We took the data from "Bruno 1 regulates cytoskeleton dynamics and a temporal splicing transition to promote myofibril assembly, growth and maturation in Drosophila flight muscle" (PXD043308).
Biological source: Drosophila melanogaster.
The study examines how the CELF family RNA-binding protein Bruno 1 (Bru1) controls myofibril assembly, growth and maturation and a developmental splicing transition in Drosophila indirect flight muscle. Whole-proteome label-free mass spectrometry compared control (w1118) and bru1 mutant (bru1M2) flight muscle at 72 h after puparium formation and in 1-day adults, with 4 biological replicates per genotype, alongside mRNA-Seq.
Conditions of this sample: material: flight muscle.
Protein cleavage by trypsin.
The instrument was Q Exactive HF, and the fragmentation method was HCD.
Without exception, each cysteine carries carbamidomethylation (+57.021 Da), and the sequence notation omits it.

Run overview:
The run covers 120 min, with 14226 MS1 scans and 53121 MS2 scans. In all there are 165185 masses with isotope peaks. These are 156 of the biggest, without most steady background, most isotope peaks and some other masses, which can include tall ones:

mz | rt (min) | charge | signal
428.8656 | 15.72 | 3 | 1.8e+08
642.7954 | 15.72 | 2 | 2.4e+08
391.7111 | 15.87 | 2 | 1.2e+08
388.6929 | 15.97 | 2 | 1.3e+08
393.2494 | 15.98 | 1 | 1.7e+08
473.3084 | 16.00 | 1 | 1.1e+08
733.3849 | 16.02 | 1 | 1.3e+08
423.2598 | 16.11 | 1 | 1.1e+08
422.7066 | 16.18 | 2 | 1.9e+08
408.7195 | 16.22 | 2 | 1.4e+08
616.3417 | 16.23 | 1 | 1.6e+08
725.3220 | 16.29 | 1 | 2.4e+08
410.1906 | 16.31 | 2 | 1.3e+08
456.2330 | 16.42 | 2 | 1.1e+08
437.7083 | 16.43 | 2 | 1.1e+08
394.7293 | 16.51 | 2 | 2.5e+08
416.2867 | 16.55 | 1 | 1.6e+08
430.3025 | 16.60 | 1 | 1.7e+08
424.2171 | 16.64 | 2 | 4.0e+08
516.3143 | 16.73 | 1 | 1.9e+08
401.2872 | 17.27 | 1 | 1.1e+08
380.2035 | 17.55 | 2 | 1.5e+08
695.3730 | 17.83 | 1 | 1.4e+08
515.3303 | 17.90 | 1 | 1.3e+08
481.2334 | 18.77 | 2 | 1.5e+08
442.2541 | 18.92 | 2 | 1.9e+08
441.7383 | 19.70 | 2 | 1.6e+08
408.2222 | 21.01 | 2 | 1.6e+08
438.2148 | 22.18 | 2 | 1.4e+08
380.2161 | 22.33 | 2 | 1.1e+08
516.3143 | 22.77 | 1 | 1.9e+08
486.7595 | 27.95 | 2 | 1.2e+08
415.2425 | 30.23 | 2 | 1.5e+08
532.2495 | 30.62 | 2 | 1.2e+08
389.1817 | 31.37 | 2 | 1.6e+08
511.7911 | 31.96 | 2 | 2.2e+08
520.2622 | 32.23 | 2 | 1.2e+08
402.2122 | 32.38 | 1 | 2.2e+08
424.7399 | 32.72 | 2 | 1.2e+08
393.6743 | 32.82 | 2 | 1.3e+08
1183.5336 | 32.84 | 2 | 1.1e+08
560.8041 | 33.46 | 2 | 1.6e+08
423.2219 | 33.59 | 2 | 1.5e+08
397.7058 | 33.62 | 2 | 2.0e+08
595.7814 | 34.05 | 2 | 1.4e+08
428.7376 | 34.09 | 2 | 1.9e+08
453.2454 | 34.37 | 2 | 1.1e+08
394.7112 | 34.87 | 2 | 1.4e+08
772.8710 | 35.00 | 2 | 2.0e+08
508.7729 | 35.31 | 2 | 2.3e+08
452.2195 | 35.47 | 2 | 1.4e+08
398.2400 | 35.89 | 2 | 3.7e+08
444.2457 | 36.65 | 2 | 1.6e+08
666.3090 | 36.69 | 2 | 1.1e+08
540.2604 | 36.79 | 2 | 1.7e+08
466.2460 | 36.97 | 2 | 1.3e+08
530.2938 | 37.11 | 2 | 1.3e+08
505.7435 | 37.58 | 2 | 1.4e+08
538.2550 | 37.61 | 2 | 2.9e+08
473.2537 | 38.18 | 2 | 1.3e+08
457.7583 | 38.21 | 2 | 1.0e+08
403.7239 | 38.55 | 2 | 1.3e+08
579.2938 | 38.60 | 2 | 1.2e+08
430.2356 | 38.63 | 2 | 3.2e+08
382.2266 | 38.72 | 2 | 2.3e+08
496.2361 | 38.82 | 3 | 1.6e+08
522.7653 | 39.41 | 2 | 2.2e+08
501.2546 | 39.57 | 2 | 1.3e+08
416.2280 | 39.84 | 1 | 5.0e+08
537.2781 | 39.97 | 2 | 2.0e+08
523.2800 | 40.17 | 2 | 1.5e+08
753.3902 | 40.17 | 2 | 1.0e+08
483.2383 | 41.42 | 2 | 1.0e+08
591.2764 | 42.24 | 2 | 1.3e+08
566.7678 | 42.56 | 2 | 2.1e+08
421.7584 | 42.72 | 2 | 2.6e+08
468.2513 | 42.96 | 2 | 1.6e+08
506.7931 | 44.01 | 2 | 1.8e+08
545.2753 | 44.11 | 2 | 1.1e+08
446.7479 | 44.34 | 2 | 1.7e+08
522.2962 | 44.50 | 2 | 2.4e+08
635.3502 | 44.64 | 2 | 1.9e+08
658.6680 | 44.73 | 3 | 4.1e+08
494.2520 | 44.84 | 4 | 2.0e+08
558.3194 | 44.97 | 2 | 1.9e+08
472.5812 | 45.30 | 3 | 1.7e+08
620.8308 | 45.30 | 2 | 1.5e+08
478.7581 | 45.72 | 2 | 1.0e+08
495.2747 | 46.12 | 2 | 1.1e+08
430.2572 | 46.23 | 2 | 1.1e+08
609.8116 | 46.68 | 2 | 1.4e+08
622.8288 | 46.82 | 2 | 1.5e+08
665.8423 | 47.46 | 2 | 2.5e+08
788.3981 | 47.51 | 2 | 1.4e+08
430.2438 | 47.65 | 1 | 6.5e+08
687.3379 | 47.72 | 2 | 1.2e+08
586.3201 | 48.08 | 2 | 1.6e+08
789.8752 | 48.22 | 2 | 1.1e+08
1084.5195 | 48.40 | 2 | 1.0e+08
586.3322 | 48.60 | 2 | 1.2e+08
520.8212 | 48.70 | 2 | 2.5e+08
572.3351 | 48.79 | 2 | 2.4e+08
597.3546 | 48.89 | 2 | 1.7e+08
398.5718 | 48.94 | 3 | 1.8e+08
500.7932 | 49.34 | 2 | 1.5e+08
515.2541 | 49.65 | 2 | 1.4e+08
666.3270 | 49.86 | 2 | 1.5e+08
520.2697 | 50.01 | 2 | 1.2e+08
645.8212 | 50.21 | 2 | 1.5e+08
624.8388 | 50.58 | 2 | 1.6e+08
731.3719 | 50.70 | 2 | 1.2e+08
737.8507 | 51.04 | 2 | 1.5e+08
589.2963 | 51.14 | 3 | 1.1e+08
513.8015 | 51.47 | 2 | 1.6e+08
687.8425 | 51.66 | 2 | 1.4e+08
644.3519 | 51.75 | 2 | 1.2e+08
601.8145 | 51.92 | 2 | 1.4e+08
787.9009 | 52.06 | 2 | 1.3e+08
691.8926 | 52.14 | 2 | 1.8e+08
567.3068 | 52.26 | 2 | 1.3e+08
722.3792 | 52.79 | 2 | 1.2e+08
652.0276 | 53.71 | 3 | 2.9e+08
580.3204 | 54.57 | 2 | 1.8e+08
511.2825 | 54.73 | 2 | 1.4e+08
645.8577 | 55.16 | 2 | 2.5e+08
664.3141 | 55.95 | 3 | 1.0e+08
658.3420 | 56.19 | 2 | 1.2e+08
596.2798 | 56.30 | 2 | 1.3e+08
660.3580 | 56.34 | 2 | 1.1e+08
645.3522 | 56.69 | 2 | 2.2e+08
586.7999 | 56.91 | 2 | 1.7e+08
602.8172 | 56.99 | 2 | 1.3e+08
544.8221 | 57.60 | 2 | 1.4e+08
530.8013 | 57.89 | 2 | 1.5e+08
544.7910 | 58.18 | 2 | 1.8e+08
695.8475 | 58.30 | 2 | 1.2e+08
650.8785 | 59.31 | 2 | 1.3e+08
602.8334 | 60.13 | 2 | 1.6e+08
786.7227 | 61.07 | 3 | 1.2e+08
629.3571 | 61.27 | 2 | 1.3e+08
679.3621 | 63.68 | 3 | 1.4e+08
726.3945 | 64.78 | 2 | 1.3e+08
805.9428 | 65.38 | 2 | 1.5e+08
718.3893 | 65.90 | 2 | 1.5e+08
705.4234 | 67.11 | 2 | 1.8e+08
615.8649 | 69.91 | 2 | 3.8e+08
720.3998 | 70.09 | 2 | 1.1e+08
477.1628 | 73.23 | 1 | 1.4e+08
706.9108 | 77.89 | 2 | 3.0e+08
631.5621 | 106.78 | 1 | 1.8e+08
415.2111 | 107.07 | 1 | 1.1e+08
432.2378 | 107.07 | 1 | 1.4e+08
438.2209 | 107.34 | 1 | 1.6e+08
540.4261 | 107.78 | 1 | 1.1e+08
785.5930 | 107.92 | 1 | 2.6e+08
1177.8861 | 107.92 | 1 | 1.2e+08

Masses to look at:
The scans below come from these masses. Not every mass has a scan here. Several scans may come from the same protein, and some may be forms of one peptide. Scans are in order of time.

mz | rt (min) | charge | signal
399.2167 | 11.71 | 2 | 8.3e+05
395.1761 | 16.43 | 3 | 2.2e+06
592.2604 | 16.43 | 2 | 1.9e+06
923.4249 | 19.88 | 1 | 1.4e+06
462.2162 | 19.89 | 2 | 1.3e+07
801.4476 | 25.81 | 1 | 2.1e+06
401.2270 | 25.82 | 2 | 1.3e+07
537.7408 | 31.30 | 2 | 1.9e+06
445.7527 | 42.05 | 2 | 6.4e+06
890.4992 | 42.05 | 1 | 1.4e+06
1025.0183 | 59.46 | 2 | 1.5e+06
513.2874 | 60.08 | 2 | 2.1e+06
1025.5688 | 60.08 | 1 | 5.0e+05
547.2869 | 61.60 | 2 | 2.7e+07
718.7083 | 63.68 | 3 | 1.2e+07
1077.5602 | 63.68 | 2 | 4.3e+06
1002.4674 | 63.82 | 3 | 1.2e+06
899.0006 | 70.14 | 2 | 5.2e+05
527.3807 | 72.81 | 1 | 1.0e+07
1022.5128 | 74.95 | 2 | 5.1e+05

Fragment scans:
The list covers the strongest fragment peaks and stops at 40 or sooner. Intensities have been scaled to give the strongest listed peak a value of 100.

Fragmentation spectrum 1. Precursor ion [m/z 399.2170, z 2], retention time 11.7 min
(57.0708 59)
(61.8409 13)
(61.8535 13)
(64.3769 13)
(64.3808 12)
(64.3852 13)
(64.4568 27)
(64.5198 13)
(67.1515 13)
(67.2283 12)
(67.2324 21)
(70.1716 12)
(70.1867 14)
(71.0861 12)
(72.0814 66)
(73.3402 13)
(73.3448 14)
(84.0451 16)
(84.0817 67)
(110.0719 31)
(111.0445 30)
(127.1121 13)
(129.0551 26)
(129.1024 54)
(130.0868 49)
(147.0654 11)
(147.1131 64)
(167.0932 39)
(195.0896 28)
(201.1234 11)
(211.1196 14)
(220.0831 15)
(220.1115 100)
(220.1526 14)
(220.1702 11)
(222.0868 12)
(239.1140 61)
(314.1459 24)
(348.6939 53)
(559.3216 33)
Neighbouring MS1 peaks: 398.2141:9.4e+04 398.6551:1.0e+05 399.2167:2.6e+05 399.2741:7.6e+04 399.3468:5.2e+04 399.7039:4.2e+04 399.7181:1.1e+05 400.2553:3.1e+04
Fragment annotation:
72.08	Imm-V
84.05	Imm-Q-NH3
84.08	Imm-K-NH3
110.07	Imm-H
129.10	y1-H2O+
130.09	y1-NH3+
147.11	y1+
211.12	a2+
239.11	b2+
314.15	int(AQN)
348.69	y6++
559.32	y5+
First choice: THAQNVK
P(correct): 40%
Not ruled out: other (prob. 60%)
Source protein: LD29322p (Dmel\CG8507, Q9VH64), if the peptide is right

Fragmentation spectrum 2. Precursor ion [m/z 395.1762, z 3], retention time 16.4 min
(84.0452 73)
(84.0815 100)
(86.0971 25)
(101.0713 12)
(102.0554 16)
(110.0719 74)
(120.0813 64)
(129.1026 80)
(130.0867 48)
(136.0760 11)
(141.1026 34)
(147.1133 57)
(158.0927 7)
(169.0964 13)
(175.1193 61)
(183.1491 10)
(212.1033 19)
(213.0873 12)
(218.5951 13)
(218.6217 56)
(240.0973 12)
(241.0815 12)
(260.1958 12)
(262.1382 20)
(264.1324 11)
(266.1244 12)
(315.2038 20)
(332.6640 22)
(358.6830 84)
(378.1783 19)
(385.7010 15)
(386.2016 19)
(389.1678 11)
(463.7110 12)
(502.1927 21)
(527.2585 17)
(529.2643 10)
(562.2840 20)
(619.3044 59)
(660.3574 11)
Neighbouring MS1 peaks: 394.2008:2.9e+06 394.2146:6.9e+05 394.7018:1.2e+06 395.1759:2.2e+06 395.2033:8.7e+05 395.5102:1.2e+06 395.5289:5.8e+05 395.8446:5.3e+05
Fragment annotation:
84.05	Imm-E-H2O
84.08	Imm-K-NH3
101.07	a1+
102.06	Imm-E
110.07	Imm-H
120.08	Imm-F
129.10	y1-H2O+
130.09	y1-NH3+
147.11	y1+
240.10	b2-H2O+
241.08	b2-NH3+
262.14	y2+
264.13	y4++
332.66	y5++
463.71	y7++
502.19	b4-H2O+
527.26	y4+
First choice: QEFDHHQDK
P(correct): 99%
Source protein: LD29322p (Dmel\CG8507, Q9VH64)

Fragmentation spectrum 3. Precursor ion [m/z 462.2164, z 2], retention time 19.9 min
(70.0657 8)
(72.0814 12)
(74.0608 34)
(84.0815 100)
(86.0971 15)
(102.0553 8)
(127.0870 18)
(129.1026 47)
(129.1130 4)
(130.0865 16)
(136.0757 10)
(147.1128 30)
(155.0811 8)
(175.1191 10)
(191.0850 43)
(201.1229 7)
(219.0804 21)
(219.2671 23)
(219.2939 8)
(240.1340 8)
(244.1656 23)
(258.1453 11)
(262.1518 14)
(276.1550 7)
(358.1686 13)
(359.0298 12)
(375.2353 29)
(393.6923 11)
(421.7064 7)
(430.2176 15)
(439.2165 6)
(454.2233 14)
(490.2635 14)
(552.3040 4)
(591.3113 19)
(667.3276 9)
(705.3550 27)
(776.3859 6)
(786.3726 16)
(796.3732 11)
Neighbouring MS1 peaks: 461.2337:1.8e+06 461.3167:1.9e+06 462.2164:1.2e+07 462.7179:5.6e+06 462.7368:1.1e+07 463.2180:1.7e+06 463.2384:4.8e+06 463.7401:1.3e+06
Fragment annotation:
74.06	Imm-T
86.10	Imm-L/I
129.11	Imm-R
155.08	b2-CH4SO+
175.12	y1+
191.09	a2+
219.08	b2+
262.15	y2+
375.24	y3+
430.22	p-CH4SO++
490.26	y4+
591.31	y5+
705.36	y6+
776.39	y7+
First choice: M[Oxidation]ANTDLSR
P(correct): 99%
Source protein: Large ribosomal subunit protein uL4 (RpL4, P09180)

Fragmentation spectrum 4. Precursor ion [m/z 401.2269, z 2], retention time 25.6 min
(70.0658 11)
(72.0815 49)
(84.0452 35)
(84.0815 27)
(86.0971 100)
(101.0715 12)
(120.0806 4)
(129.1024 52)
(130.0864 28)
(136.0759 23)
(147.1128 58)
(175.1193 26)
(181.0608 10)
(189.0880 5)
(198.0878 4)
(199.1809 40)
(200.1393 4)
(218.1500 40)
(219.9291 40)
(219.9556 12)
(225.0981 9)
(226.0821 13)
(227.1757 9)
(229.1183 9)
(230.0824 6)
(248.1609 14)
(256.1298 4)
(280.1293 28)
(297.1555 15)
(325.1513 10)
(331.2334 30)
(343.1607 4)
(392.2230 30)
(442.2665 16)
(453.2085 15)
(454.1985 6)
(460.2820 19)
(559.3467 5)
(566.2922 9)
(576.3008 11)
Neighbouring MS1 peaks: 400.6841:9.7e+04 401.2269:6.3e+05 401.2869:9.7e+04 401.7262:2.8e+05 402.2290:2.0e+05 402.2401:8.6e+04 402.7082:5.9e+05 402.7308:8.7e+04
Fragment annotation:
72.08	Imm-V
84.05	Imm-E-H2O
84.08	Imm-K-NH3
86.10	Imm-L/I
101.07	a1+
129.10	y1-H2O+
130.09	y1-NH3+
147.11	y1+
200.14	y2-H2O+
218.15	y2+
225.10	b2-H2O+
226.08	b2-NH3+
229.12	int(VE)
325.15	b3-NH3+
331.23	y3+
343.16	int(NVE)
392.22	p-H2O++
442.27	y4-H2O+
453.21	b4-H2O+
454.20	b4-NH3+
460.28	y4+
559.35	y5+
566.29	b5-H2O+
First choice: QNVELAK
P(correct): 99%
Source protein: Large ribosomal subunit protein uL4 (RpL4, P09180)

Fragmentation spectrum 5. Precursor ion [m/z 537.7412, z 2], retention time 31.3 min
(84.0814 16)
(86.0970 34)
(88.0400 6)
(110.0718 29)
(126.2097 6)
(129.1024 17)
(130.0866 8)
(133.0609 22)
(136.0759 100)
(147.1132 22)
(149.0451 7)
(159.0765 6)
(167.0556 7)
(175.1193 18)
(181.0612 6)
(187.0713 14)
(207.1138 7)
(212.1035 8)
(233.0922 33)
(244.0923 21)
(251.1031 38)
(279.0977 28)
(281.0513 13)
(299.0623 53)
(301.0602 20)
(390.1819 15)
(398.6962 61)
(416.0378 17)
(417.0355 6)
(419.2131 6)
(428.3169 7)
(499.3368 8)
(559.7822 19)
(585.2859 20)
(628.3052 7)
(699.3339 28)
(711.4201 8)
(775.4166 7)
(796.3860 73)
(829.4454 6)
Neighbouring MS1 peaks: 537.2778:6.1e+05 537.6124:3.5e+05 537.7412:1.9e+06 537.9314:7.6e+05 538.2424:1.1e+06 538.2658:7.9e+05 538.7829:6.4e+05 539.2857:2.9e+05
Fragment annotation:
84.08	Imm-K-NH3
88.04	Imm-D
129.10	y1-H2O+
130.09	y1-NH3+
136.08	Imm-Y
147.11	y1+
212.10	int(PN)
251.10	a2+
279.10	b2+
390.18	y7-NH3++
398.70	y7++
585.29	y5+
699.33	y6+
796.39	y7+
First choice: YDPNSSTYK
P(correct): 99%
Source protein: Lachesin (Lac, Q24372)

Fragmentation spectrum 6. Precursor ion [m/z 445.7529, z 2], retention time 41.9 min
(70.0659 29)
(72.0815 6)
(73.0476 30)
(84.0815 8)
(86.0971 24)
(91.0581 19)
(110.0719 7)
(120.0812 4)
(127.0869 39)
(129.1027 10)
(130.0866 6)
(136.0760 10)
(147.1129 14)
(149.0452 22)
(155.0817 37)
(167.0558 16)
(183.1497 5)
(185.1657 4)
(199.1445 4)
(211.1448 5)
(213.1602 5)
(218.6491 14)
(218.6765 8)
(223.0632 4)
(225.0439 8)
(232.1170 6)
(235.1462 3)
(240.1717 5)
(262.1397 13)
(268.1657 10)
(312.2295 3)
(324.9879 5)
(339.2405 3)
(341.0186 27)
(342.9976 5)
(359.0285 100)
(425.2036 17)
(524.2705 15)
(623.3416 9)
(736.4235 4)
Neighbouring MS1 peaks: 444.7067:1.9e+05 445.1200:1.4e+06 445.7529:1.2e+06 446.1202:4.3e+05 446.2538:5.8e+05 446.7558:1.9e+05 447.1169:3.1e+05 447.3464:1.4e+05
Fragment annotation:
70.07	Imm-P
72.08	Imm-V
84.08	Imm-K-NH3
86.10	Imm-L/I
127.09	a2+
129.10	y1-H2O+
130.09	y1-NH3+
136.08	Imm-Y
147.11	y1+
155.08	b2+
183.15	int(PL-CO)
185.17	int(LV-CO)
199.14	int(VV)
211.14	int(PL)
213.16	int(LV)
240.17	a3+
262.14	y2+
268.17	b3+
312.23	int(LVV)
425.20	y3+
524.27	y4+
623.34	y5+
736.42	y6+
First choice: GPLVVYDK
P(correct): 99%
Source protein: Large ribosomal subunit protein uL4 (RpL4, P09180)

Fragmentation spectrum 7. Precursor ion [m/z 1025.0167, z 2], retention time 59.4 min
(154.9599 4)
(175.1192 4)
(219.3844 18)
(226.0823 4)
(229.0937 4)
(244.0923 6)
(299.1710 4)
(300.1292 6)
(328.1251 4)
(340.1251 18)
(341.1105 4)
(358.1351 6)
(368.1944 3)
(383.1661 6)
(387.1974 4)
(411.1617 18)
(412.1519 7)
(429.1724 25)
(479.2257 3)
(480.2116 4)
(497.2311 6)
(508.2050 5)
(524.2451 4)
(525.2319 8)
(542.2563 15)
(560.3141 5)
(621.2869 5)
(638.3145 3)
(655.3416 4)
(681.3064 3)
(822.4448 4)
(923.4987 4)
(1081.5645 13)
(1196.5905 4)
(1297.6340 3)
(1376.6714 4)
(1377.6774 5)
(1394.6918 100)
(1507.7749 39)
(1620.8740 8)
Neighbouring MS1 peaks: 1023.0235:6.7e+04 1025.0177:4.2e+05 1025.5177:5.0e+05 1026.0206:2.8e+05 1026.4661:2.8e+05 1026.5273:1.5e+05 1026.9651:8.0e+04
Fragment annotation:
175.12	y1+
226.08	b2-H2O+
229.09	int(NN)
244.09	b2+
299.17	int(NAI)
300.13	int(NNA)
340.13	b3-H2O+
341.11	b3-NH3+
358.14	b3+
411.16	b4-H2O+
429.17	b4+
524.25	b5-H2O+
525.23	b5-NH3+
542.26	b5+
560.31	y5+
638.31	b6-NH3+
655.34	b6+
822.44	y7+
923.50	y8+
1081.56	y10+
1196.59	y11+
1297.63	y12+
1376.67	y13-H2O+
1377.68	y13-NH3+
1394.69	y13+
1507.77	y14+
1620.87	y15+
First choice: ENNAILPTDSATYVGNTLR
P(correct): 99%
Source protein: Lachesin (Lac, Q24372)

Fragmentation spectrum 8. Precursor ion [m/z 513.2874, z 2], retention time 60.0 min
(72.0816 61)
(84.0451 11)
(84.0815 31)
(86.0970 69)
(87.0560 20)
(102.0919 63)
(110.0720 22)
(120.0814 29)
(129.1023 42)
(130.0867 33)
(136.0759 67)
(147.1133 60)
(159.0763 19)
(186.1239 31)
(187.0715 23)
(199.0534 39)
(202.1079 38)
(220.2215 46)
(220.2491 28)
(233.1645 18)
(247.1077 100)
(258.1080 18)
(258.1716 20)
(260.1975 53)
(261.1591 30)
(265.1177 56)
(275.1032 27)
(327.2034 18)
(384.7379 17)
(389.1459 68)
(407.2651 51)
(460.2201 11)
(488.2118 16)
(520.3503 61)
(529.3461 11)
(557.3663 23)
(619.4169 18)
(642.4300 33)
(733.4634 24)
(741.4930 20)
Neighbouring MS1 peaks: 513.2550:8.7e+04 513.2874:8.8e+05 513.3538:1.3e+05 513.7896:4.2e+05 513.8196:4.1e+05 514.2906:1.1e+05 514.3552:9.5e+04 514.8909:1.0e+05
Fragment annotation:
72.08	Imm-V
84.05	Imm-E-H2O
84.08	Imm-K-NH3
86.10	Imm-L/I
87.06	Imm-N
120.08	Imm-F
129.10	y1-H2O+
130.09	y1-NH3+
136.08	Imm-Y
147.11	y1+
233.16	int(LF-CO)
260.20	y2+
261.16	int(LF)
265.12	a2+
275.10	b2-H2O+
327.20	int(NVL)
389.15	b3-H2O+
407.27	y3+
488.21	b4-H2O+
520.35	y4+
619.42	y5+
733.46	y6+
First choice: EYNVLFLK
P(correct): 99%
Source protein: Lachesin (Lac, Q24372)

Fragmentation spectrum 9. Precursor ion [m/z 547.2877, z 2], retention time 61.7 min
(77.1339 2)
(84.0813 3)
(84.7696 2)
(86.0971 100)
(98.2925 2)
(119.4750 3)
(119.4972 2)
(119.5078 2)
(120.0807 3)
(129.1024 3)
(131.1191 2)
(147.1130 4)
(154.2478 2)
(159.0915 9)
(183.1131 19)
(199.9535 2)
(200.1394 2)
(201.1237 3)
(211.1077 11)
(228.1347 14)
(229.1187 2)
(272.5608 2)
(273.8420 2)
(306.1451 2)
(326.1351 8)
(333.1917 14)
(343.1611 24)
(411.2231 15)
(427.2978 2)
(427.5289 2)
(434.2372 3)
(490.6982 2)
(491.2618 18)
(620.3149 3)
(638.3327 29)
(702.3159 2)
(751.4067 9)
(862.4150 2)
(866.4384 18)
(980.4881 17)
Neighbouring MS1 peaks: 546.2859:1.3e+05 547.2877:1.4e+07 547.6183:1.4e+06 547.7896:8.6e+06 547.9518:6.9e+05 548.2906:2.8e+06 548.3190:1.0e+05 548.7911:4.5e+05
Fragment annotation:
84.08	Imm-K-NH3
86.10	Imm-L/I
120.08	Imm-F
129.10	y1-H2O+
147.11	y1+
159.09	Imm-W
200.14	a2+
201.12	int(DL-CO)
211.11	b2-NH3+
228.13	b2+
229.12	int(DL)
306.15	int(FGT)
326.14	b3-NH3+
333.19	y2+
343.16	b3+
434.24	y3+
491.26	y4+
620.31	y5-H2O+
638.33	y5+
751.41	y6+
866.44	y7+
980.49	y8+
First choice: LNDLFGTWK
P(correct): 99%
Source protein: Large ribosomal subunit protein uL4 (RpL4, P09180)

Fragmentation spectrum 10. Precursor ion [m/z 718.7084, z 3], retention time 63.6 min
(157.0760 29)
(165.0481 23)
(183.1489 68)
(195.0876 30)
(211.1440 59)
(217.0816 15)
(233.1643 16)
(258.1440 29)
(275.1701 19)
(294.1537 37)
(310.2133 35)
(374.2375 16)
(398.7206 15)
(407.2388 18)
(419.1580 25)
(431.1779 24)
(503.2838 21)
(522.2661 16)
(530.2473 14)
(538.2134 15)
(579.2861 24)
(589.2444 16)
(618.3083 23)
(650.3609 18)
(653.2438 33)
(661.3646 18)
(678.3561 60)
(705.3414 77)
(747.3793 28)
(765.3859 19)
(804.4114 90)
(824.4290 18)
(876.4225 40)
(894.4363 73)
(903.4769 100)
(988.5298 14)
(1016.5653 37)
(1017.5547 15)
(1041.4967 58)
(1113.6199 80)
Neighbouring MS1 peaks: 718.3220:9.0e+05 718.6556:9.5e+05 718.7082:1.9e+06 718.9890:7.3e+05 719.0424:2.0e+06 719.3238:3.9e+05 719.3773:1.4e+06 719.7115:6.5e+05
Fragment annotation:
183.15	int(PL-CO)
195.09	b2+
211.14	int(PL)
217.08	int(SE)
258.14	y2-NH3+
275.17	y2+
294.15	b3+
310.21	int(PLV)
374.24	y3+
407.24	b4+
431.18	int(VSDE)
503.28	y4+
522.27	b5+
579.29	b6+
618.31	y5+
650.36	a7+
678.36	b7+
705.34	y6+
747.38	b8-H2O+
765.39	b8+
804.41	y7+
876.42	b9-H2O+
894.44	b9+
903.48	y8+
1016.57	y9+
1041.50	b10+
1113.62	y10+
First choice: GHVIDGVSEFPLVVSDEVQK
P(correct): 99%
Source protein: Large ribosomal subunit protein uL4 (RpL4, P09180)

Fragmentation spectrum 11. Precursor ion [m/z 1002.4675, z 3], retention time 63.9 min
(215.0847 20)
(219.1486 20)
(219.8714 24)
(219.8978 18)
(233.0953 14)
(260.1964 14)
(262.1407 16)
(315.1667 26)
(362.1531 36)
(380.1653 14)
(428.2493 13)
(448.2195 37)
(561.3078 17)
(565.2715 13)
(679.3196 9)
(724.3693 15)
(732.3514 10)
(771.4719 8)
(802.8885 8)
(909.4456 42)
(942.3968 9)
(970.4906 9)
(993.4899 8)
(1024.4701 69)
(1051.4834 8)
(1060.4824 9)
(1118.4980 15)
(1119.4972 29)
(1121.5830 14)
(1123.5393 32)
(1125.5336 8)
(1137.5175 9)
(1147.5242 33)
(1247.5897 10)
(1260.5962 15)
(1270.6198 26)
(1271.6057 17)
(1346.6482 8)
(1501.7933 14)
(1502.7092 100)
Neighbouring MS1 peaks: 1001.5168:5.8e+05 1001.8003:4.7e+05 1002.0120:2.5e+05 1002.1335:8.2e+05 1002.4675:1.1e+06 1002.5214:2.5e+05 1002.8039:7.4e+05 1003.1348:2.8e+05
Fragment annotation:
260.20	y2+
565.27	b5+
679.32	b6+
732.35	y6+
1060.48	y9+
1119.50	b10-H2O+
1137.52	b10+
1147.52	y10+
1260.60	y11+
First choice: HENAINTEDLDTYNLISNDVNENDIK as its M+2 isotope
P(correct): 85%
Not ruled out: other (prob. 15%)
Source protein: LD29322p (Dmel\CG8507, Q9VH64)

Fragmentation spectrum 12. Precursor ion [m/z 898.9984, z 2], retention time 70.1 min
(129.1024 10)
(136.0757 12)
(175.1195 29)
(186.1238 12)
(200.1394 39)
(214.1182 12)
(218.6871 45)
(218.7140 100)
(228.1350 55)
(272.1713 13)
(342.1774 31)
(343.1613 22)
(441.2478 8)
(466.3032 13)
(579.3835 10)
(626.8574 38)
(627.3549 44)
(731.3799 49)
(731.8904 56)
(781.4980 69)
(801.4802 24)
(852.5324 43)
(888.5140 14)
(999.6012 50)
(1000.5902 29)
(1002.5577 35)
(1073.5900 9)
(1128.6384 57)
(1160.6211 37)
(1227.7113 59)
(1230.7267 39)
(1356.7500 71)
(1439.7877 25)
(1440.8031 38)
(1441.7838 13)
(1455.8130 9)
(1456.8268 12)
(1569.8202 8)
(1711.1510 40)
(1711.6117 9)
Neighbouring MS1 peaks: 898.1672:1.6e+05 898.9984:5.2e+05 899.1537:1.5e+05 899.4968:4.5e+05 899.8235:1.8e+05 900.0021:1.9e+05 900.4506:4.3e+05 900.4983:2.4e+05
Fragment annotation:
175.12	y1+
186.12	int(NV-CO)
200.14	a2+
214.12	int(NV)
228.14	b2+
272.17	y2+
342.18	b3+
343.16	int(NVE)
441.25	b4+
781.50	y7+
852.53	y8+
999.60	y9+
1128.64	y10+
1227.71	y11+
1356.75	y12+
1455.81	y13+
1456.83	y13+ isotope
First choice: NINVEVEFAPVITVPR
P(correct): 99%
Source protein: Lachesin (Lac, Q24372)

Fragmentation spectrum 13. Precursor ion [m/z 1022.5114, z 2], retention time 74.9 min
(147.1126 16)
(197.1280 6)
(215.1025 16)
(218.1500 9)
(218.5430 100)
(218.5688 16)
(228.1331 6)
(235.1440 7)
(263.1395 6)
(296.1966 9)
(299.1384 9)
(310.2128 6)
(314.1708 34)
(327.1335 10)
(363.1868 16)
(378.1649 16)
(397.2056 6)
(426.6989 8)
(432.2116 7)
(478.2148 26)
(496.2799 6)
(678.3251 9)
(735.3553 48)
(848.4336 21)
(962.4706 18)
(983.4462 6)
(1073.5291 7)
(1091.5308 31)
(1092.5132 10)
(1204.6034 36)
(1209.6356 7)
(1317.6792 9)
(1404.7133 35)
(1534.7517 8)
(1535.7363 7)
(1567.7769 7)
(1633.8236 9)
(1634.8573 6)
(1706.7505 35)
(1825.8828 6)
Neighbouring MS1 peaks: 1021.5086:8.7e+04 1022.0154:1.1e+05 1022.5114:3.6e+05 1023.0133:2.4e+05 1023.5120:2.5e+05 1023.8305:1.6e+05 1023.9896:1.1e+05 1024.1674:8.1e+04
Fragment annotation:
147.11	y1+
215.10	b2+
228.13	int(NI)
235.14	int(VY-CO)
263.14	int(VY)
299.14	int(YY-CO)
314.17	b3+
327.13	int(YY)
363.19	y3+
378.16	int(DVY)
478.21	y4+
678.33	y6+
735.36	y7+
848.43	y8+
962.47	y9+
1073.53	y10-H2O+
1091.53	y10+
1204.60	y11+
1317.68	y12+
1404.71	y13+
1567.78	y14+
First choice: VDVYYSLLENIGTVDTDK
P(correct): 99%
Source protein: LD29322p (Dmel\CG8507, Q9VH64)

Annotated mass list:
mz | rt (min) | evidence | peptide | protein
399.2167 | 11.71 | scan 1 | THAQNVK (only a guess) | LD29322p (Q9VH64), if the peptide is right
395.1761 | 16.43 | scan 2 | QEFDHHQDK | LD29322p (Q9VH64)
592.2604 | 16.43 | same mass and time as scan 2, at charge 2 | QEFDHHQDK | LD29322p (Q9VH64)
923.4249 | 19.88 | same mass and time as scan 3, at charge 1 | M[Oxidation]ANTDLSR | RpL4
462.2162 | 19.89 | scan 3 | M[Oxidation]ANTDLSR | RpL4
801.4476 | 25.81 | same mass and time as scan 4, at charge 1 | QNVELAK | RpL4
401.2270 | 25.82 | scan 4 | QNVELAK | RpL4
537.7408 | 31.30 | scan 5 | YDPNSSTYK | Lac
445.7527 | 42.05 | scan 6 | GPLVVYDK | RpL4
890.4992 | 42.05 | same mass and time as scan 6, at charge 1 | GPLVVYDK | RpL4
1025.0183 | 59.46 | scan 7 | ENNAILPTDSATYVGNTLR | Lac
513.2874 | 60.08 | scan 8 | EYNVLFLK | Lac
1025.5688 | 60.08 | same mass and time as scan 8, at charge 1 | EYNVLFLK | Lac
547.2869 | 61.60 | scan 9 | LNDLFGTWK | RpL4
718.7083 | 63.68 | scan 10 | GHVIDGVSEFPLVVSDEVQK | RpL4
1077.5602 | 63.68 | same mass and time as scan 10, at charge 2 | GHVIDGVSEFPLVVSDEVQK | RpL4
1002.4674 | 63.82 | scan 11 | HENAINTEDLDTYNLISNDVNENDIK as its M+2 isotope | LD29322p (Q9VH64)
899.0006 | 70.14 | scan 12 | NINVEVEFAPVITVPR | Lac
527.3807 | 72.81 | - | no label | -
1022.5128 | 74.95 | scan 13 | VDVYYSLLENIGTVDTDK | LD29322p (Q9VH64)

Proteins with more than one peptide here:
- Scans 2, 11 and 13: 3 peptides of LD29322p (Dmel\CG8507, Q9VH64). These scans cover residues 188-240 of its 379 residues. Scan 1 may belong here too.
- Scans 3, 4, 6, 9 and 10: 5 peptides of Large ribosomal subunit protein uL4 (RpL4, P09180). These scans cover residues 144-163, 209-216, 263-271, 287-294 and 361-367 of its 401 residues.
- Scans 5, 7, 8 and 12: 4 peptides of Lachesin (Lac, Q24372). These scans cover residues 57-64, 89-97, 172-190 and 217-232 of its 359 residues.